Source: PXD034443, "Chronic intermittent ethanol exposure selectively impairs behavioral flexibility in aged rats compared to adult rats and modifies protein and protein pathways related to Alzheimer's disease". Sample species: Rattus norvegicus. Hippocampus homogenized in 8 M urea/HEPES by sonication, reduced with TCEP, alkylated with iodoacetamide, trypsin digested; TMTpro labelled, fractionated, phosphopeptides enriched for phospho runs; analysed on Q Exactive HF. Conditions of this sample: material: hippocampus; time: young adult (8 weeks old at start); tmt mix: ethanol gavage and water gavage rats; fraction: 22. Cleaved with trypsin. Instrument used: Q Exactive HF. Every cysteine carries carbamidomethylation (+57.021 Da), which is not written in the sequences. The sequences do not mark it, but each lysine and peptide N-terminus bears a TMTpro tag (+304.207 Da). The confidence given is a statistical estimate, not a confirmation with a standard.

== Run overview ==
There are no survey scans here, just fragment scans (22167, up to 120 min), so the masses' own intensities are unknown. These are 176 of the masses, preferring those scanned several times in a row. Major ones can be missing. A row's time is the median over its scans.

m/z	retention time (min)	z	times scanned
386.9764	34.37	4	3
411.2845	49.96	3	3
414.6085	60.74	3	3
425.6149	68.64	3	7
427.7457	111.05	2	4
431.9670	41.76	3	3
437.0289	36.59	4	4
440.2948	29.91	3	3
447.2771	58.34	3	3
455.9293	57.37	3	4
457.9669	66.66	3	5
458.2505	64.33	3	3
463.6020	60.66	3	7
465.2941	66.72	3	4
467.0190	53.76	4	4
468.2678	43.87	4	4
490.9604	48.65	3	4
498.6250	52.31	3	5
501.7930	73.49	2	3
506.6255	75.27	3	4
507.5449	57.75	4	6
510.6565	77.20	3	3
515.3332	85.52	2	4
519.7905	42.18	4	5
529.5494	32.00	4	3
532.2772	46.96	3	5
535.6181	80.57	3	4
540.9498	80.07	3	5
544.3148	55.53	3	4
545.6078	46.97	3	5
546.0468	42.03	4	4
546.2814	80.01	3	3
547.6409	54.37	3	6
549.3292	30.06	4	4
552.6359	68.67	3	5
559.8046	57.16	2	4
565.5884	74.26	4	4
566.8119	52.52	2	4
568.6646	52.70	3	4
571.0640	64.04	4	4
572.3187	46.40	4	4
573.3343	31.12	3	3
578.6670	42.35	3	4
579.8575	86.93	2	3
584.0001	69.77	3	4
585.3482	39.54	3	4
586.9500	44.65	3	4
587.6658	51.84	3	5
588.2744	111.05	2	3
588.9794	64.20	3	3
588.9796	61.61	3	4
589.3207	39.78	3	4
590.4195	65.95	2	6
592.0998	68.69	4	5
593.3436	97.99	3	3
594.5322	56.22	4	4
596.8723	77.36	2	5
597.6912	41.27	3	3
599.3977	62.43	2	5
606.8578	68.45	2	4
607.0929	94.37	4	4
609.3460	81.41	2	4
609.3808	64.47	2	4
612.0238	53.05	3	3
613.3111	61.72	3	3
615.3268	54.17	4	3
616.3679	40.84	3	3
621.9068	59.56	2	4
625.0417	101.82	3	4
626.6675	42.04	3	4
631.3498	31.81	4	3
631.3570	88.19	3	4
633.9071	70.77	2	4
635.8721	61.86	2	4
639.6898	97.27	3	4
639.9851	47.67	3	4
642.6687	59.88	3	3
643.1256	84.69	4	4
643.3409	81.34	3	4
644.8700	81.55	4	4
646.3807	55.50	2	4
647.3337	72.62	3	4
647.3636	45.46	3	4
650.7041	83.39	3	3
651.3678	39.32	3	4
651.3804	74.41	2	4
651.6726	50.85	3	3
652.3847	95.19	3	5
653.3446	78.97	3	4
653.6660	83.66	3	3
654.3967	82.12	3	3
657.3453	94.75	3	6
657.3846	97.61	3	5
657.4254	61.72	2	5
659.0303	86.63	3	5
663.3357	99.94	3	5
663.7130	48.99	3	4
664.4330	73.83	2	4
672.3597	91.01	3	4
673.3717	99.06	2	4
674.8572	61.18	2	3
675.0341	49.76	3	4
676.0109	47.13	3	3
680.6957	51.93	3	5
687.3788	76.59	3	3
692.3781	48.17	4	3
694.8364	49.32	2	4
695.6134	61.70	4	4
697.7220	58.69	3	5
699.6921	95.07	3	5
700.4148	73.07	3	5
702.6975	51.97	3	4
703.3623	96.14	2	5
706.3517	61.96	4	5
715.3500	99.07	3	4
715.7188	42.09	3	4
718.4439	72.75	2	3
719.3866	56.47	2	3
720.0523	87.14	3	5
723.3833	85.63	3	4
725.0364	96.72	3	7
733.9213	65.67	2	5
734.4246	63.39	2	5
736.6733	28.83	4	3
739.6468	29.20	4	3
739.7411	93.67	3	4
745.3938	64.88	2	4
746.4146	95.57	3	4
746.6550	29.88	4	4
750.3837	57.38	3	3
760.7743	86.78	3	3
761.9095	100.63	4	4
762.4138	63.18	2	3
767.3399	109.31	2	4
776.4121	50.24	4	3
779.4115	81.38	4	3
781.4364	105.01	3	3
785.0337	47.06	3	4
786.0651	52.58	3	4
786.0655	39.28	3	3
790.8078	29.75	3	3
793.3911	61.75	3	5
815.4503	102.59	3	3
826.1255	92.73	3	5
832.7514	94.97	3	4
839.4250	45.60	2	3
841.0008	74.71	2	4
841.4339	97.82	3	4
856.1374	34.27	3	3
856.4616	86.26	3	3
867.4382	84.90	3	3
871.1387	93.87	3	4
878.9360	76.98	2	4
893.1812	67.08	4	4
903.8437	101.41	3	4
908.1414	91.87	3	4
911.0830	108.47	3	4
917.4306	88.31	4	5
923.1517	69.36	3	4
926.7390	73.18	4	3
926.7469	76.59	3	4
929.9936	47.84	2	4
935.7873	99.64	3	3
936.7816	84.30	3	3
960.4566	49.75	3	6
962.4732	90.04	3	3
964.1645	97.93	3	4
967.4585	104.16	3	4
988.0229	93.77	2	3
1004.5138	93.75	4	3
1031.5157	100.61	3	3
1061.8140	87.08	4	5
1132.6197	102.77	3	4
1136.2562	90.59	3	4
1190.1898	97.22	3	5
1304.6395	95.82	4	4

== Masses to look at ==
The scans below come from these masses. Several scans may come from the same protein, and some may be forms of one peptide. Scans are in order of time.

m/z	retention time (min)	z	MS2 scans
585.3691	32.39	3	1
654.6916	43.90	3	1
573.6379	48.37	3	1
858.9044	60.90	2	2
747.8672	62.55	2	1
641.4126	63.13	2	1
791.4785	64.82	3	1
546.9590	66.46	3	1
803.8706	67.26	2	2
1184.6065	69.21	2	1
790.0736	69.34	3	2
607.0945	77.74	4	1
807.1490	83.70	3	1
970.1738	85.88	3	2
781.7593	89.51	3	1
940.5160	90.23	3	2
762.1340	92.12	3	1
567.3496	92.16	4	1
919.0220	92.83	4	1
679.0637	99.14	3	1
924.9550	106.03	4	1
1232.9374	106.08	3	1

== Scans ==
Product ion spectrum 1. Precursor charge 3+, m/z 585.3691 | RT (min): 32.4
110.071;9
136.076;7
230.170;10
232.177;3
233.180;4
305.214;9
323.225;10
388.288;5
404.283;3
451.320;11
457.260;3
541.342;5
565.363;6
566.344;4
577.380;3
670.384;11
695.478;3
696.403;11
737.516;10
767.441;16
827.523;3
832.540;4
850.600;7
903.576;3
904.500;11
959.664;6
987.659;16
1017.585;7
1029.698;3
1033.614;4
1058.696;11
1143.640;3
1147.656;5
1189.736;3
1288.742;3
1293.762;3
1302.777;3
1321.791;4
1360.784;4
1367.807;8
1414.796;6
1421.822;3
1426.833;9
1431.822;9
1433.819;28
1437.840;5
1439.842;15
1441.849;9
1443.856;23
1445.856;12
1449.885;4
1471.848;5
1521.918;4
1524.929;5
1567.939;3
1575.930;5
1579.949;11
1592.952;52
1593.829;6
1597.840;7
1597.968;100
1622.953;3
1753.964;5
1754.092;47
Peak labels:
y1 451.320
y2 565.363
y3 696.403
y4 767.441
y5 904.500
y6 1017.585
b1 737.516
b2 850.600
b3 987.659
b4 1058.696
b5 1189.736
a3 959.664
parent 1754.092
immonium H 110.071
intact tag 305.214
Best match: KLHAMNK [99%]

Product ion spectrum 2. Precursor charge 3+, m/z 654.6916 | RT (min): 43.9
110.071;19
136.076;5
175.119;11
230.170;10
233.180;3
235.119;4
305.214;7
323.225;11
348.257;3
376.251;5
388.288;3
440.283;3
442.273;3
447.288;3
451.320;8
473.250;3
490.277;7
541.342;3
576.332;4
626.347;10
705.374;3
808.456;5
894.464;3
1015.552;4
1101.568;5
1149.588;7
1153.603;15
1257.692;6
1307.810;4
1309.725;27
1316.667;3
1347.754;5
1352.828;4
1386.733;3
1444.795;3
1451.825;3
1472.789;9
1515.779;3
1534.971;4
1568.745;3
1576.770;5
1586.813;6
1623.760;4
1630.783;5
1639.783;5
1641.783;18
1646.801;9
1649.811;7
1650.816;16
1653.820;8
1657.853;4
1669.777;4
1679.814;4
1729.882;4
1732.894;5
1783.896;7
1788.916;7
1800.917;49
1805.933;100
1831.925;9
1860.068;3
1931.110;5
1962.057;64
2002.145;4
Peak labels:
y1 175.119
y4 490.277
y8 1257.692
y9 1386.733
y10 1515.779
y11 1586.813
b1 376.251
b2 447.288
b3 576.332
b4 705.374
b7 1309.725
b8 1472.789
y4-NH3 473.250
a1 348.257
a8 1444.795
parent 1962.057
immonium Y 136.076
intact tag 305.214
Best match: AAEEGKDYPFAR [99%]

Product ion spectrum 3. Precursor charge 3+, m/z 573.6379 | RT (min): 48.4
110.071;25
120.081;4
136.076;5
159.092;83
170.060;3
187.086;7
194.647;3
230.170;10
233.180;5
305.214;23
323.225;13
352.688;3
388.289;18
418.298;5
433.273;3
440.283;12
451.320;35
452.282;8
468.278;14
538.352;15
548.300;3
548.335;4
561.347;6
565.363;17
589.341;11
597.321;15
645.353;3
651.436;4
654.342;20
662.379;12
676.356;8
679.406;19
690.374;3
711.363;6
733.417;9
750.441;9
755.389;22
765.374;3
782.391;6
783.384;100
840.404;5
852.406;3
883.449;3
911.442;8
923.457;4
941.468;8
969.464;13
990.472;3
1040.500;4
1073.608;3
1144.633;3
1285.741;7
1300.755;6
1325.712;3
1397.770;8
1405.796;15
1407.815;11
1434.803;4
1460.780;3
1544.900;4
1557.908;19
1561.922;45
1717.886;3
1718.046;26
Peak labels:
y1 451.320
y2 565.363
y3 679.406
y4 750.441
b1 468.278
b2 597.321
b3 654.342
b4 783.384
b5 969.464
b6 1040.500
y2-NH3 548.335
y3-NH3 662.379
y4-NH3 733.417
b4-H2O 765.374
a1 440.283
a4 755.389
a5 941.468
immonium Y 136.076
immonium W 159.092
intact tag 305.214
Best match: YEGEWANNK [99%]

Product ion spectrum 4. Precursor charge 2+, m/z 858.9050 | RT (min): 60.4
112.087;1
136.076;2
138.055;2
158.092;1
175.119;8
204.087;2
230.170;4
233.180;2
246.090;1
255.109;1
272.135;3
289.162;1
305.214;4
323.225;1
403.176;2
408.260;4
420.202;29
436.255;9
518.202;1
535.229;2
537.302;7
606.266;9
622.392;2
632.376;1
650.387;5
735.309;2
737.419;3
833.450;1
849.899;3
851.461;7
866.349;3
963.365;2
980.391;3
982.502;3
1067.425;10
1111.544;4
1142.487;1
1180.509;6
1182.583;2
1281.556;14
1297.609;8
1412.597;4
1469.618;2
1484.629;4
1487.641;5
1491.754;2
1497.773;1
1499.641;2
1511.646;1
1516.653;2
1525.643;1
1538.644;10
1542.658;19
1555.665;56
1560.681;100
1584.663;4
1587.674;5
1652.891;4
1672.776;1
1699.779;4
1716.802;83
Peak labels:
y1 175.119
y2 289.162
y3 420.202
y4 535.229
y5 606.266
y6 735.309
y7 866.349
y8 980.391
y9 1067.425
y10 1180.509
y11 1281.556
b1 436.255
b2 537.302
b3 650.387
b4 737.419
b5 851.461
b6 982.502
b7 1111.544
b8 1182.583
b9 1297.609
y1-NH3 158.092
y2-NH3 272.135
y3-NH3 403.176
y4-NH3 518.202
y8-NH3 963.365
b3-H2O 632.376
b5-H2O 833.450
a1 408.260
a3 622.392
parent-H2O²⁺ 849.899
parent 1716.802
immonium R-NH3 112.087
intact tag 305.214
Best match: MTISNMEADMNR [99%]

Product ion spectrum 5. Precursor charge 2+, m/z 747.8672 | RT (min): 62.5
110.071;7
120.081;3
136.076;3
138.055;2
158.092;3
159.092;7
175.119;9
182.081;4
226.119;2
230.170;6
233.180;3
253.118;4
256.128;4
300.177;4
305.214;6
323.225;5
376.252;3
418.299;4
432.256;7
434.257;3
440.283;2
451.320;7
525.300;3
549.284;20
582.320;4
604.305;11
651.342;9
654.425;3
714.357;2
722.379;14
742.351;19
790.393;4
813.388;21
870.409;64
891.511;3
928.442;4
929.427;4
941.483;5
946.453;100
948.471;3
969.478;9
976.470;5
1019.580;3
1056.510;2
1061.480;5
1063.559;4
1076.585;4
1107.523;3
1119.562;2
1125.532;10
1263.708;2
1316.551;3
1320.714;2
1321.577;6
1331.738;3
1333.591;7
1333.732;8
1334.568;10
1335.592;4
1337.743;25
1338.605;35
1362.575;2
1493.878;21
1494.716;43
Peak labels:
y1 175.119
y8 946.453
y9 1061.480
b1 434.257
b2 549.284
b5 790.393
b6 976.470
y1-NH3 158.092
y8-H2O 928.442
y8-NH3 929.427
a6 948.471
immonium W 159.092
intact tag 305.214
Best match: EDPSGWWTGR [99%]

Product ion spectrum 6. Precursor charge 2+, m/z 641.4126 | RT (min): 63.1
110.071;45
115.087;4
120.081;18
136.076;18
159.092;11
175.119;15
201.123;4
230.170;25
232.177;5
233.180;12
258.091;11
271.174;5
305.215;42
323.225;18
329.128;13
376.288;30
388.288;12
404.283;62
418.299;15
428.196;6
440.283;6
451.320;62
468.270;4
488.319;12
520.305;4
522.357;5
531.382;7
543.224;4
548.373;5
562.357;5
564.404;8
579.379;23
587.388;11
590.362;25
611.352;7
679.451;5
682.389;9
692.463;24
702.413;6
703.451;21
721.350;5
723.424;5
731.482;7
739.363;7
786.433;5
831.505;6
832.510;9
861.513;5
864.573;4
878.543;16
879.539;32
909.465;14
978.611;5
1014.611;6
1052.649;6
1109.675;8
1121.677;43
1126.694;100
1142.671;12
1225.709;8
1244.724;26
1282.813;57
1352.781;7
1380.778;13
Peak labels: no ion series assigned
Best match: no peptide assigned

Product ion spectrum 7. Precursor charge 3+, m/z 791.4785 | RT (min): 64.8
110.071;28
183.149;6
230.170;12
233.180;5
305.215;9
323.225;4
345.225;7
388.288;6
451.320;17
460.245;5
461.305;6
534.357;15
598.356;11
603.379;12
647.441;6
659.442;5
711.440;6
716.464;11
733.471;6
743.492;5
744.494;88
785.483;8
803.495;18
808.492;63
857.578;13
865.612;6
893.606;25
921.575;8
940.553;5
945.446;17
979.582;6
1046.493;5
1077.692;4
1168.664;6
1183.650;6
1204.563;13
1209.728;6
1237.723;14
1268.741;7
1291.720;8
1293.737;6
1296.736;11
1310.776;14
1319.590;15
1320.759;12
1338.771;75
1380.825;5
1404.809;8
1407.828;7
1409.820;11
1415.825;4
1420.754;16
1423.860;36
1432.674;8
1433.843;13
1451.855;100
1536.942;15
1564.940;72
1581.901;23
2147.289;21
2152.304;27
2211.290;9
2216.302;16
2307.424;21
Peak labels:
y1 451.320
y2 598.356
y3 711.440
y4 808.492
y5 921.575
b2 461.305
b3 893.606
b5 1077.692
b6 1237.723
b7 1338.771
b8 1451.855
b9 1564.940
y2-CH4SO 534.357
y3-CH4SO 647.441
y4-CH4SO 744.494
y5-CH4SO 857.578
y10-CH4SO 1415.825
b7-H2O 1320.759
b8-H2O 1433.843
a3 865.612
a6 1209.728
a7 1310.776
a8 1423.860
a9 1536.942
parent-H2O³⁺ 785.483
intact tag 305.215
Best match: GVKPSCTIIPLM(+15.99)K [99%]
Likely interfering peptide: NALISHLDGTTPVCEDIGR/3 at m/z 791.41, with y3 345.225, b3 603.379, b4 716.464, b5 803.495, b6 940.553, y8 945.446, y9 1046.493, b8 1168.664, y11 1204.563, y12 1319.590, y13 1432.674

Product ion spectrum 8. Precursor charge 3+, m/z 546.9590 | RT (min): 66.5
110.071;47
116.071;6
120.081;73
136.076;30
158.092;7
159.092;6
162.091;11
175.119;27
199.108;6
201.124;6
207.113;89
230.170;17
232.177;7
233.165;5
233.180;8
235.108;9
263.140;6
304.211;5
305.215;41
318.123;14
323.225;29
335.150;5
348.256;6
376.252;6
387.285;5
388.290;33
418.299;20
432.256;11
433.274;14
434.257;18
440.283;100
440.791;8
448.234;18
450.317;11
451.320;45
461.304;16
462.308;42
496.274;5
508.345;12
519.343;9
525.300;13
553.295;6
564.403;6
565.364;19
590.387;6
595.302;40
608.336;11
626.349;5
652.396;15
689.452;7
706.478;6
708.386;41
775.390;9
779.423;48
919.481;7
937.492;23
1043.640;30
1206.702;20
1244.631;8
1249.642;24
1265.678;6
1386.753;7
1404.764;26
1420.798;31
Peak labels:
y1 175.119
y2 335.150
y3 448.234
y4 595.302
y5 708.386
y6 779.423
y8 937.492
y1-NH3 158.092
y2-NH3 318.123
y8-H2O 919.481
immonium F 120.081
immonium Y 136.076
intact tag 305.215
Best match: SFYGTALFLCR [99%]

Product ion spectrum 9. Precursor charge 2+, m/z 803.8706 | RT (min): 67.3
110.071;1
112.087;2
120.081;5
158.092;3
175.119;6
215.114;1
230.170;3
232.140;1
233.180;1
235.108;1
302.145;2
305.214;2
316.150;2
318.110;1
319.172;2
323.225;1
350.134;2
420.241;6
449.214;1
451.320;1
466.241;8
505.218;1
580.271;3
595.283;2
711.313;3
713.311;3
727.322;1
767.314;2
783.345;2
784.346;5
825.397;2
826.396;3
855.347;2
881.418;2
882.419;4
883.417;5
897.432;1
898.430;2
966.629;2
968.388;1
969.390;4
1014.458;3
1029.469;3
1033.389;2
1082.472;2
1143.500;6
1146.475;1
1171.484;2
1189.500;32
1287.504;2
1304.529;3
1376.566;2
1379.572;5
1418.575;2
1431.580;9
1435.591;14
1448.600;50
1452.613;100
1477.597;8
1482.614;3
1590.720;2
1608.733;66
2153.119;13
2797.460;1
Peak labels:
y1 175.119
y2 232.140
y3 319.172
y4 466.241
y5 595.283
y7 783.345
b1 420.241
b2 580.271
b3 711.313
b5 881.418
y1-NH3 158.092
y2-NH3 215.114
y3-NH3 302.145
y4-NH3 449.214
immonium R-NH3 112.087
immonium F 120.081
intact tag 305.214
Best match: DCMLGMEFSGR [90%]

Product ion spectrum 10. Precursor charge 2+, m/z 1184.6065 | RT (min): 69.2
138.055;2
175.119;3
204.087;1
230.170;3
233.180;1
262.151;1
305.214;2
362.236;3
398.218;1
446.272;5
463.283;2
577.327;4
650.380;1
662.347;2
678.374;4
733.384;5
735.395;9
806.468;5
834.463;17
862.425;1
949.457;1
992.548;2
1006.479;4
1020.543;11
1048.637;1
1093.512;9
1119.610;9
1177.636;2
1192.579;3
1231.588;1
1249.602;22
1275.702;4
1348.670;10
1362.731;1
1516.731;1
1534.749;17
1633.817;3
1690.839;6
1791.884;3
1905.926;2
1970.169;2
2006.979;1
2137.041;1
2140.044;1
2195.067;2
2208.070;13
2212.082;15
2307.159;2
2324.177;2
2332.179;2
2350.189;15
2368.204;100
Peak labels:
y1 175.119
y2 262.151
y4 446.272
y6 662.347
y7 733.384
y8 862.425
y9 949.457
y10 1006.479
y11 1093.512
y12 1192.579
y13 1249.602
y14 1348.670
y15 1534.749
y16 1633.817
y17 1690.839
y18 1791.884
y19 1905.926
y20 2006.979
b1 362.236
b2 463.283
b3 577.327
b4 678.374
b5 735.395
b6 834.463
b7 1020.543
b8 1119.610
b10 1275.702
b11 1362.731
y13-H2O 1231.588
y15-H2O 1516.731
a4 650.380
a6 806.468
a7 992.548
parent 2368.204
intact tag 305.214
Best match: GTNTGVWVGVSGSEASEALSR [99%]

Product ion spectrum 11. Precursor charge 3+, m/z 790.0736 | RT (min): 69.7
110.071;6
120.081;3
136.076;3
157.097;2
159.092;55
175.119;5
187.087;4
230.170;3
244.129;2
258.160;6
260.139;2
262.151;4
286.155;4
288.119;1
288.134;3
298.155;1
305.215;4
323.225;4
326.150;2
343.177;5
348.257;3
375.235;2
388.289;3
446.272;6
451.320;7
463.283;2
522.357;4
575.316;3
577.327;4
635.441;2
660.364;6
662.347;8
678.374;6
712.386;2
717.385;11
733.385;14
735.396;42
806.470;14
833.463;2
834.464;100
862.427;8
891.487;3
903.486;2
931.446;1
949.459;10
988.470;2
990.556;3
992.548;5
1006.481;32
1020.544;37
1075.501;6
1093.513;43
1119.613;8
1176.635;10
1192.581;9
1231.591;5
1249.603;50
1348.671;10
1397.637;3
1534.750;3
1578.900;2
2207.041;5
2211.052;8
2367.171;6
The same neutral mass as scan 10, in a different charge state. Recurring here: scan 10's y8, y9, y10, y11, y12, y13, y14 and y15.
Peak labels:
y1 175.119
y2 262.151
y3 375.235
y4 446.272
y5 575.316
y6 662.347
y7 733.385
y8 862.427
y9 949.459
y10 1006.481
y11 1093.513
y12 1192.581
y13 1249.603
y14 1348.671
y15 1534.750
b2 463.283
b3 577.327
b4 678.374
b5 735.396
b6 834.464
b7 1020.544
b8 1119.613
b9 1176.635
y9-H2O 931.446
y10-H2O 988.470
y11-H2O 1075.501
y13-H2O 1231.591
b4-H2O 660.364
b5-H2O 717.385
a6 806.470
a7 992.548
int(GV) 157.097
int(GVS) 244.129
int(VW-CO) 258.160
int(VW) 286.155
int(SEA) 288.119
int(GVW) 343.177
immonium W 159.092
intact tag 305.215
Best match: GTNTGVWVGVSGSEASEALSR [99%]

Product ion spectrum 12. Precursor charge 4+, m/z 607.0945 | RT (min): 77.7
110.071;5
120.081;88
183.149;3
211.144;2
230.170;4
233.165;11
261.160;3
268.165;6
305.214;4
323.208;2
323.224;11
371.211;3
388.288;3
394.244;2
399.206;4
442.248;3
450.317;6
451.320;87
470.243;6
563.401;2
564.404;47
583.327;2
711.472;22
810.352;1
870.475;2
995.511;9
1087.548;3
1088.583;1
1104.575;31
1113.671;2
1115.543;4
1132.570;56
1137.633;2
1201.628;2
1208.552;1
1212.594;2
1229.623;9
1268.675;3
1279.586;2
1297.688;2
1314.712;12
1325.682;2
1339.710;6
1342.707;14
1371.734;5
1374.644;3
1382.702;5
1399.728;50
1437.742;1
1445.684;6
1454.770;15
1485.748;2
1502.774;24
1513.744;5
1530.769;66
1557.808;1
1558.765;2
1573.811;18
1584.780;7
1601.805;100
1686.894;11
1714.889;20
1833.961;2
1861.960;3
Peak labels:
y1 451.320
y2 564.404
y3 711.472
b6 995.511
b7 1132.570
b8 1229.623
b9 1342.707
b10 1399.728
b11 1530.769
b12 1601.805
b13 1714.889
b14 1861.960
b7-NH3 1115.543
b8-NH3 1212.594
b9-NH3 1325.682
b10-NH3 1382.702
b11-NH3 1513.744
b12-NH3 1584.780
a7 1104.575
a8 1201.628
a9 1314.712
a10 1371.734
a11 1502.774
a12 1573.811
a13 1686.894
a14 1833.961
int(PL-CO) 183.149
int(PL) 211.144
int(IF-CO) 233.165
int(IF) 261.160
int(PLG) 268.165
int(PLGM) 399.206
int(PLGMA) 470.243
int(PLGMAI) 583.327
immonium H 110.071
immonium F 120.081
intact tag 305.214
Best match: FDLSNNHPLGMAIFLK [99%]

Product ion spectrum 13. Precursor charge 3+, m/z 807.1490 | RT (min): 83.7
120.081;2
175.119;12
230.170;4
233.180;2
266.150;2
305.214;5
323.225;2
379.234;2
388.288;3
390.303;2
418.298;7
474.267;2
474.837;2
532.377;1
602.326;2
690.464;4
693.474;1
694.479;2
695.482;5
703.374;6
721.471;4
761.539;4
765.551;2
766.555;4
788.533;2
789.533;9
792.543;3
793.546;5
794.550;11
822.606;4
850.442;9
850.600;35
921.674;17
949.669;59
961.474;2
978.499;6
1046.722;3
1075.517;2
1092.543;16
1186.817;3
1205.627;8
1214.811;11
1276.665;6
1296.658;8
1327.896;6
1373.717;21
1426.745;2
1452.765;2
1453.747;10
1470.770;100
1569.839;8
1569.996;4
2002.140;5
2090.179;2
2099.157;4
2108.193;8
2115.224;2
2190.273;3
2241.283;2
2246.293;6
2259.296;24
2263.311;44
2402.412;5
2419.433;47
Peak labels:
y1 175.119
y4 474.267
y5 602.326
y6 703.374
y7 850.442
y8 978.499
y9 1092.543
y10 1205.627
y11 1276.665
y12 1373.717
y13 1470.770
y14 1569.839
y15 2002.140
b1 418.298
b2 850.600
b3 949.669
b4 1046.722
b6 1214.811
b7 1327.896
b8²⁺ 721.471
b9 1569.996
y8-NH3 961.474
y9-NH3 1075.517
y13-H2O 1452.765
y13-NH3 1453.747
a1 390.303
a2 822.606
a3 921.674
a6 1186.817
parent 2419.433
int(PPA) 266.150
int(PPAI) 379.234
int(KV) 532.377
immonium F 120.081
intact tag 305.214
Best match: LKVPPAINQFTQALDR [99%]

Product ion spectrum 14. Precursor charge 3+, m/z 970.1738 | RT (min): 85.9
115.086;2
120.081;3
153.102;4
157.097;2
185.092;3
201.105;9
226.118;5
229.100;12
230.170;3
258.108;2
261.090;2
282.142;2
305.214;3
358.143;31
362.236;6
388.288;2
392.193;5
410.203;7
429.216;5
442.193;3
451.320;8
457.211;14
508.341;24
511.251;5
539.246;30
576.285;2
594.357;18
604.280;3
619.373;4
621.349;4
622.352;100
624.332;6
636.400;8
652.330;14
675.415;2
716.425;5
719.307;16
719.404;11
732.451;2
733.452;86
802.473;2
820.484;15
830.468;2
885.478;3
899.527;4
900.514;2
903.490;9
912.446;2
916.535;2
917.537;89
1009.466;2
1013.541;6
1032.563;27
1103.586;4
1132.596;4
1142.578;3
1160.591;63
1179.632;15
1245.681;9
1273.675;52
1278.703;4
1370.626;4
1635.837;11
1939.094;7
Peak labels:
y1 451.320
y2 508.341
y3 636.400
y4 733.452
y5 820.484
y6 917.537
y7 1032.563
y8 1179.632
y9 1278.703
y12 1635.837
b1 362.236
b3 622.352
b4 719.404
b6 903.490
b8 1160.591
b9 1273.675
y3-NH3 619.373
y4-NH3 716.425
y5-H2O 802.473
y6-H2O 899.527
y6-NH3 900.514
b6-H2O 885.478
b7-H2O 1013.541
b8-H2O 1142.578
a3 594.357
a8 1132.596
a9 1245.681
int(PS-CO) 157.097
int(PS) 185.092
int(PM-CO) 201.105
int(PQ) 226.118
int(PM) 229.100
int(QE) 258.108
int(ME) 261.090
int(PPS) 282.142
int(PME) 358.143
int(PPSQ) 410.203
int(PSQE) 442.193
int(PMEV) 457.211
int(PPSQE) 539.246
int(PMEVF) 604.280
int(PPSQEI) 652.330
int(PMEVFD) 719.307
immonium F 120.081
intact tag 305.214
Best match: GPYPPSQEIPMEVFDPSPQGK [99%]

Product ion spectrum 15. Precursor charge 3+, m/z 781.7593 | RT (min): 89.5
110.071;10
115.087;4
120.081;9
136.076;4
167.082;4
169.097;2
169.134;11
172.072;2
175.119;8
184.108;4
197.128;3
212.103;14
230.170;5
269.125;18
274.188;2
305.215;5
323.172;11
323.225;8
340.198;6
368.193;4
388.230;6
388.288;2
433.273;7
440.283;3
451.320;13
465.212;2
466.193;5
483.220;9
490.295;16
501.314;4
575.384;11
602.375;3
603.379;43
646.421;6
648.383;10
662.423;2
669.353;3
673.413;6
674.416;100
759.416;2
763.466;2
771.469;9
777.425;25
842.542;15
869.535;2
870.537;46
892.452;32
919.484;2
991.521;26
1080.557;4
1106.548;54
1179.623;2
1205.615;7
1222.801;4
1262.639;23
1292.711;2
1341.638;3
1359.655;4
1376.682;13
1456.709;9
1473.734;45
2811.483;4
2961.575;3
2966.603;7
Peak labels:
y1 175.119
y2 274.188
y3 388.230
y4 501.314
y5 648.383
y6 777.425
y7 892.452
y8 991.521
y9 1106.548
y10 1205.615
y11 1262.639
y12 1376.682
y13 1473.734
b1 433.273
b2 490.295
b3 603.379
b4 674.416
b5 771.469
b6 870.537
y6-H2O 759.416
y12-NH3 1359.655
y13-NH3 1456.709
a3 575.384
a4 646.421
a6 842.542
int(AP) 169.097
int(PV-CO) 169.134
int(NG) 172.072
int(PN-CO) 184.108
int(PV) 197.128
int(PN) 212.103
int(PNG) 269.125
int(VPNG) 368.193
int(PNGVD) 483.220
immonium F 120.081
intact tag 305.215
Best match: QGLAPVPNGVDVDEFINVR [99%]

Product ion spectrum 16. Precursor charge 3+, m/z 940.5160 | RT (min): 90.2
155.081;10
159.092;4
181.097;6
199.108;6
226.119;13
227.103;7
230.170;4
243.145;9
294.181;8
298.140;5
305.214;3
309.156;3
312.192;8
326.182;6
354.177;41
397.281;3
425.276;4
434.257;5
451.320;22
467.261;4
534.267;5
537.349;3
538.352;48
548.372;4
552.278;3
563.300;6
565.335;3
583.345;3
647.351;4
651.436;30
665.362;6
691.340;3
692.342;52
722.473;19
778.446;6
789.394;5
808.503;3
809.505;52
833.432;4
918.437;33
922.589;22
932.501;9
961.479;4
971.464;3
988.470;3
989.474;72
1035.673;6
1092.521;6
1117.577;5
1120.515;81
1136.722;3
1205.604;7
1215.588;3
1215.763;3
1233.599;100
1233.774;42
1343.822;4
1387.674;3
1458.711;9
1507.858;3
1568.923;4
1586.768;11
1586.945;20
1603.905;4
Peak labels:
y1 451.320
y2 538.352
y3 651.436
y4 722.473
y5 809.505
y6 922.589
y7 1035.673
y8 1136.722
y9 1233.774
y13 1586.945
b1 434.257
b2 563.300
b3 692.342
b4 789.394
b5 918.437
b6 989.474
b7 1120.515
b8 1233.599
b10 1387.674
b11 1458.711
b12 1586.768
y9-H2O 1215.763
y10-H2O 1343.822
y13-H2O 1568.923
b6-H2O 971.464
b8-H2O 1215.588
a6 961.479
a7 1092.521
a8 1205.604
int(PG) 155.081
int(PT-H2O) 181.097
int(PT) 199.108
int(QP) 226.119
int(EP) 227.103
int(PTL-H2O) 294.181
int(PEA) 298.140
int(PTL) 312.192
int(PGAQ) 354.177
int(PTLI) 425.276
int(PGAQPT) 552.278
int(PTLISA) 583.345
intact tag 305.214
Best match: EEEPEAMLPGAQPTLISAISK [99%]

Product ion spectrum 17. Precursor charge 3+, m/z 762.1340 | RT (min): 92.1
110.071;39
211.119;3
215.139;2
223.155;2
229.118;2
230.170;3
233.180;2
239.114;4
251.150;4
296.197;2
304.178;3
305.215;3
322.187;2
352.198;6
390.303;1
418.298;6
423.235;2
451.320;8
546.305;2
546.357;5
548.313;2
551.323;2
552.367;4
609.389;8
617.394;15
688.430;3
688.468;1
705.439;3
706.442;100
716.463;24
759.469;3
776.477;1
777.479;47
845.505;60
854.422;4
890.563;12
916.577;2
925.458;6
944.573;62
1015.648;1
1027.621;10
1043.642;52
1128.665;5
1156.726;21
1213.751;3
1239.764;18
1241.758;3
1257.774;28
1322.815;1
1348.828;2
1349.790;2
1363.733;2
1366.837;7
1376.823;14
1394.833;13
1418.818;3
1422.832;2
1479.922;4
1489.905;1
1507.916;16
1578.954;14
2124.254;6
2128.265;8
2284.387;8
Peak labels:
y1 451.320
y2 552.367
y3 609.389
y4 706.442
y5 777.479
y6 890.563
y7 1027.621
y8 1128.665
y9 1241.758
b1 418.298
b2 546.357
b3 617.394
b4 716.463
b5 845.505
b6 944.573
b7 1043.642
b8 1156.726
b9 1257.774
b10 1394.833
b11 1507.916
b12 1578.954
y4-H2O 688.430
y5-H2O 759.469
y10-H2O 1322.815
b9-H2O 1239.764
b10-H2O 1376.823
b11-H2O 1489.905
a1 390.303
a4 688.468
a6 916.577
a7 1015.648
a10 1366.837
a11 1479.922
parent 2284.387
int(TH-CO) 211.119
int(IT) 215.139
int(HL-CO) 223.155
int(VE) 229.118
int(TH) 239.114
int(HL) 251.150
int(HLA) 322.187
int(ITH) 352.198
int(THLA) 423.235
immonium H 110.071
intact tag 305.215
Best match: LQAVEVVITHLAPGTK [99%]

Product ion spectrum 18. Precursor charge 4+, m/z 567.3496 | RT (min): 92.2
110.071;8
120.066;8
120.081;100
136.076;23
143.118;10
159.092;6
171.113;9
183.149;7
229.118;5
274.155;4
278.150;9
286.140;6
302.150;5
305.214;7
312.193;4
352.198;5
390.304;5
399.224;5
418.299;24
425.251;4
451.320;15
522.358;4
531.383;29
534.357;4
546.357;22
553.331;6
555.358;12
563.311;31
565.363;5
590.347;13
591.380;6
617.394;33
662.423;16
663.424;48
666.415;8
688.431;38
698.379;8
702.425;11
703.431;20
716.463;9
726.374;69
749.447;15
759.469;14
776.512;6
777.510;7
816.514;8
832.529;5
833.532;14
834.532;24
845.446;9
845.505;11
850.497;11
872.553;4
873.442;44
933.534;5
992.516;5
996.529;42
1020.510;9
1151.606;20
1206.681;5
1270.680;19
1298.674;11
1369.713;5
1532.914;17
Relative to scan 17, this peptide measures about 18.01 Da lighter. Shared peaks include scan 17's b1, b2, b3, b4, b5 and y1. Moved by the same mass: that scan's y2 to 534.357, y3 to 591.380, y4 to 688.431, y5 to 759.469, y6 to 872.553.
Peak labels:
y1 451.320
y2 534.357
y3 591.380
y4 688.431
y5 759.469
y6 872.553
b1 418.299
b2 546.357
b3 617.394
b4 716.463
b5 845.505
y12-H2O 1532.914
a1 390.304
int(ITH) 352.198
int(AVEV) 399.224
immonium H 110.071
intact tag 305.214
Best match: LQAVEVVITHLAPGT(-18.01)K [90%]

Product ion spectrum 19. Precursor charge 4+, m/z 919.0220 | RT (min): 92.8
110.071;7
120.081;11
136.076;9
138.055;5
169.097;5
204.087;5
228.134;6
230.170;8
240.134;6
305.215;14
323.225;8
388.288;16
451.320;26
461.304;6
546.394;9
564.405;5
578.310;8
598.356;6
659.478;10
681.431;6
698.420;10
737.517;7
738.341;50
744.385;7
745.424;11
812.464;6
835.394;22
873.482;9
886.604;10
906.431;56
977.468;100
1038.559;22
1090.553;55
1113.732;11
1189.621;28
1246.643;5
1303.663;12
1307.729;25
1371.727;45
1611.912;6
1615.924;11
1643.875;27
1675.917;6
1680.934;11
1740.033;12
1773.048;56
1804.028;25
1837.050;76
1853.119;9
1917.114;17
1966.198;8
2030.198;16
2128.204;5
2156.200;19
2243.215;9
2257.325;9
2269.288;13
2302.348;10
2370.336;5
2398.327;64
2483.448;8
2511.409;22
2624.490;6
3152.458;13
Peak labels:
y1 451.320
y2 598.356
y3 745.424
y4 873.482
y9 1371.727
y10 1804.028
y11 1917.114
y12 2030.198
y14 2257.325
b3 578.310
b4 738.341
b5 835.394
b6 906.431
b7 977.468
b8 1090.553
b9 1189.621
b10 1246.643
b11 1303.663
b14 1643.875
b17 2302.348
y3-CH4SO 681.431
y9-CH4SO 1307.729
y10-CH4SO 1740.033
y11-CH4SO 1853.119
y12-CH4SO 1966.198
int(PA) 169.097
int(IN) 228.134
int(PAA) 240.134
int(LK) 546.394
int(LLK) 659.478
immonium F 120.081
intact tag 305.215
Best match: SGECPAAIVGGINLLLKPNTSVQFM(+15.99)K [99%]

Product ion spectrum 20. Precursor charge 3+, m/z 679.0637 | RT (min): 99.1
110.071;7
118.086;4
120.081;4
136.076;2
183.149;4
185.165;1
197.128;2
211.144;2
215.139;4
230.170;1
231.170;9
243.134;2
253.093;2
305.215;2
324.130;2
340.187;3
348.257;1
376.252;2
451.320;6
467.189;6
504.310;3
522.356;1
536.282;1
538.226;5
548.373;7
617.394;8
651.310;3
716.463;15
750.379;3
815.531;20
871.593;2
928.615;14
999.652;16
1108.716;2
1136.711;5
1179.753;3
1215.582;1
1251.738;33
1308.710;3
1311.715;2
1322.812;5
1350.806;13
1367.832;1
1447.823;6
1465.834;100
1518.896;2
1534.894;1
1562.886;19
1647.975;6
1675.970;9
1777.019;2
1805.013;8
Peak labels:
y1 118.086
y2 231.170
b1 376.252
b2 504.310
b3 617.394
b4 716.463
b5 815.531
b6 928.615
b7 999.652
b8 1136.711
b9 1251.738
b10 1350.806
b11 1465.834
b12 1562.886
b13 1675.970
b14 1805.013
b11-H2O 1447.823
a1 348.257
a8 1108.716
a10 1322.812
a12 1534.894
a13 1647.975
a14 1777.019
int(PI-CO) 183.149
int(PI) 211.144
int(IE-CO) 215.139
int(IE) 243.134
int(HD) 253.093
int(AHD) 324.130
int(PIE) 340.187
int(HDVD) 467.189
immonium H 110.071
intact tag 305.215
Best match: AQLVVIAHDVDPIELV [99%]

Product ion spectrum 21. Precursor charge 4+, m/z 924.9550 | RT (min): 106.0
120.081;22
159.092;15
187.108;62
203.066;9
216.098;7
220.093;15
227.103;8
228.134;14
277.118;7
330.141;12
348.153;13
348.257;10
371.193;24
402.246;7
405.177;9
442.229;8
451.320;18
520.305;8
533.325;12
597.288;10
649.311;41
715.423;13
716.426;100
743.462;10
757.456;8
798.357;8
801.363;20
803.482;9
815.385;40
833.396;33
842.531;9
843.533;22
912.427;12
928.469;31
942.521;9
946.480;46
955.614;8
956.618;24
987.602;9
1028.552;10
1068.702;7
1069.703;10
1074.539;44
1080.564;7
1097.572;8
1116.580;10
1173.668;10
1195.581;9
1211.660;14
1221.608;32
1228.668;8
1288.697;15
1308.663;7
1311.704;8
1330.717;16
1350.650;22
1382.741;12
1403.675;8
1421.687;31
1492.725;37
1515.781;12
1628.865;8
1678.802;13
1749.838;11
Peak labels:
y2 220.093
y3 348.153
b3 649.311
b5 833.396
b6 946.480
b7 1074.539
b8 1221.608
b9 1350.650
b10 1421.687
b11 1492.725
b12 1678.802
b13 1749.838
y2-NH3 203.066
y3-H2O 330.141
b5-H2O 815.385
b6-H2O 928.469
b10-H2O 1403.675
int(TN) 216.098
int(NI) 228.134
int(FE) 277.118
int(QFE) 405.177
immonium F 120.081
immonium W 159.092
Best match: DDNPSLQFEAAWALTNIASGTSEQTQAVVQSN [90%]

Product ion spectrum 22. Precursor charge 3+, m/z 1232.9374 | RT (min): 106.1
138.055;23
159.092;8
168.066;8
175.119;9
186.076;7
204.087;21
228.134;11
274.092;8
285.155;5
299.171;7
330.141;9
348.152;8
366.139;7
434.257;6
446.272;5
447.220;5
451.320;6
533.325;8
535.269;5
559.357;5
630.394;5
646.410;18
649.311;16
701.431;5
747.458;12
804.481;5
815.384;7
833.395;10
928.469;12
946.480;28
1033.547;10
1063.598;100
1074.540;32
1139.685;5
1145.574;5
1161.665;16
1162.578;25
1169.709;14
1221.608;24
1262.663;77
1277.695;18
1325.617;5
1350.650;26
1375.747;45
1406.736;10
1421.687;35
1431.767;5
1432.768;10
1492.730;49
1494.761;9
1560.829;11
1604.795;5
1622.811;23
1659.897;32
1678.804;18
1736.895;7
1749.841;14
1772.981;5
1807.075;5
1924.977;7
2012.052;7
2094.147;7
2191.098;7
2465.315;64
Same neutral mass as scan 21, at another charge and at about the same time. Recurring here: scan 21's b7, b8, b9, b10, b11, b12, b13 and y3.
Peak labels:
y3 348.152
y4 447.220
b2 535.269
b3 649.311
b5 833.395
b6 946.480
b7 1074.540
b8 1221.608
b9 1350.650
b10 1421.687
b11 1492.730
b12 1678.804
b13 1749.841
b17 2191.098
y3-H2O 330.141
b5-H2O 815.384
b6-H2O 928.469
int(NIA) 299.171
immonium W 159.092
Best match: DDNPSLQFEAAWALTNIASGTSEQTQAVVQSN [90%]

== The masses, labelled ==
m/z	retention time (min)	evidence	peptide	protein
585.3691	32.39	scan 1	KLHAMNK	Kif21a
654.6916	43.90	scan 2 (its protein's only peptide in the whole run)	AAEEGKDYPFAR	Dmap1 (rests on one peptide)
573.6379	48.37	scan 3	YEGEWANNK	Jph1
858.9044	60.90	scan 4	MTISNMEADMNR	Kif21a
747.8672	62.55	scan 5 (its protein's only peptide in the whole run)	EDPSGWWTGR	Myo1e (rests on one peptide)
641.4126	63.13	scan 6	unassigned	-
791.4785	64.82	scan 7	GVKPSCTIIPLM(+15.99)K	Fasn
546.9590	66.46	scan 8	SFYGTALFLCR	Fasn
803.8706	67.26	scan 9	DCMLGMEFSGR	Fasn
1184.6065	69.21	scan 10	GTNTGVWVGVSGSEASEALSR	Fasn
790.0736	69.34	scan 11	GTNTGVWVGVSGSEASEALSR	Fasn
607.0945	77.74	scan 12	FDLSNNHPLGMAIFLK	Fasn
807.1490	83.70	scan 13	LKVPPAINQFTQALDR	Rpl7a
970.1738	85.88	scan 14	GPYPPSQEIPMEVFDPSPQGK	Cacnb1
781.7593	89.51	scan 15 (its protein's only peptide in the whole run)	QGLAPVPNGVDVDEFINVR	Cdh8 (rests on one peptide)
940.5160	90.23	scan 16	EEEPEAMLPGAQPTLISAISK	Fasn
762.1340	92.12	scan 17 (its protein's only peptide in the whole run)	LQAVEVVITHLAPGTK	Carhsp1 (rests on one peptide)
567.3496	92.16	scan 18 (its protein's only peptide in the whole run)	LQAVEVVITHLAPGT(-18.01)K	Carhsp1 (rests on one peptide)
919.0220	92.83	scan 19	SGECPAAIVGGINLLLKPNTSVQFM(+15.99)K	Fasn
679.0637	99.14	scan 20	AQLVVIAHDVDPIELV	Rpl7a
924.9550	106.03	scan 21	DDNPSLQFEAAWALTNIASGTSEQTQAVVQSN	Kpna4
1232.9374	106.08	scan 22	DDNPSLQFEAAWALTNIASGTSEQTQAVVQSN	Kpna4

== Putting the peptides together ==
- Scans 1 and 4: 2 peptides of Kinesin-like protein KIF21A (Kif21a, D3ZCG2). These scans cover residues 726-732 and 940-951 of its 1672 residues.
- Scans 7, 8, 9, 10, 11, 12, 16 and 19: 7 peptides of Fatty acid synthase (Fasn, P12785). These scans cover residues 102-122, 177-202, 774-786, 1388-1398, 1590-1600, 1766-1781 and 1852-1872 of its 2505 residues.
- Scans 13 and 20: 2 peptides of Large ribosomal subunit protein eL8 (Rpl7a, P62425). These scans cover residues 74-89 and 152-167 of its 266 residues.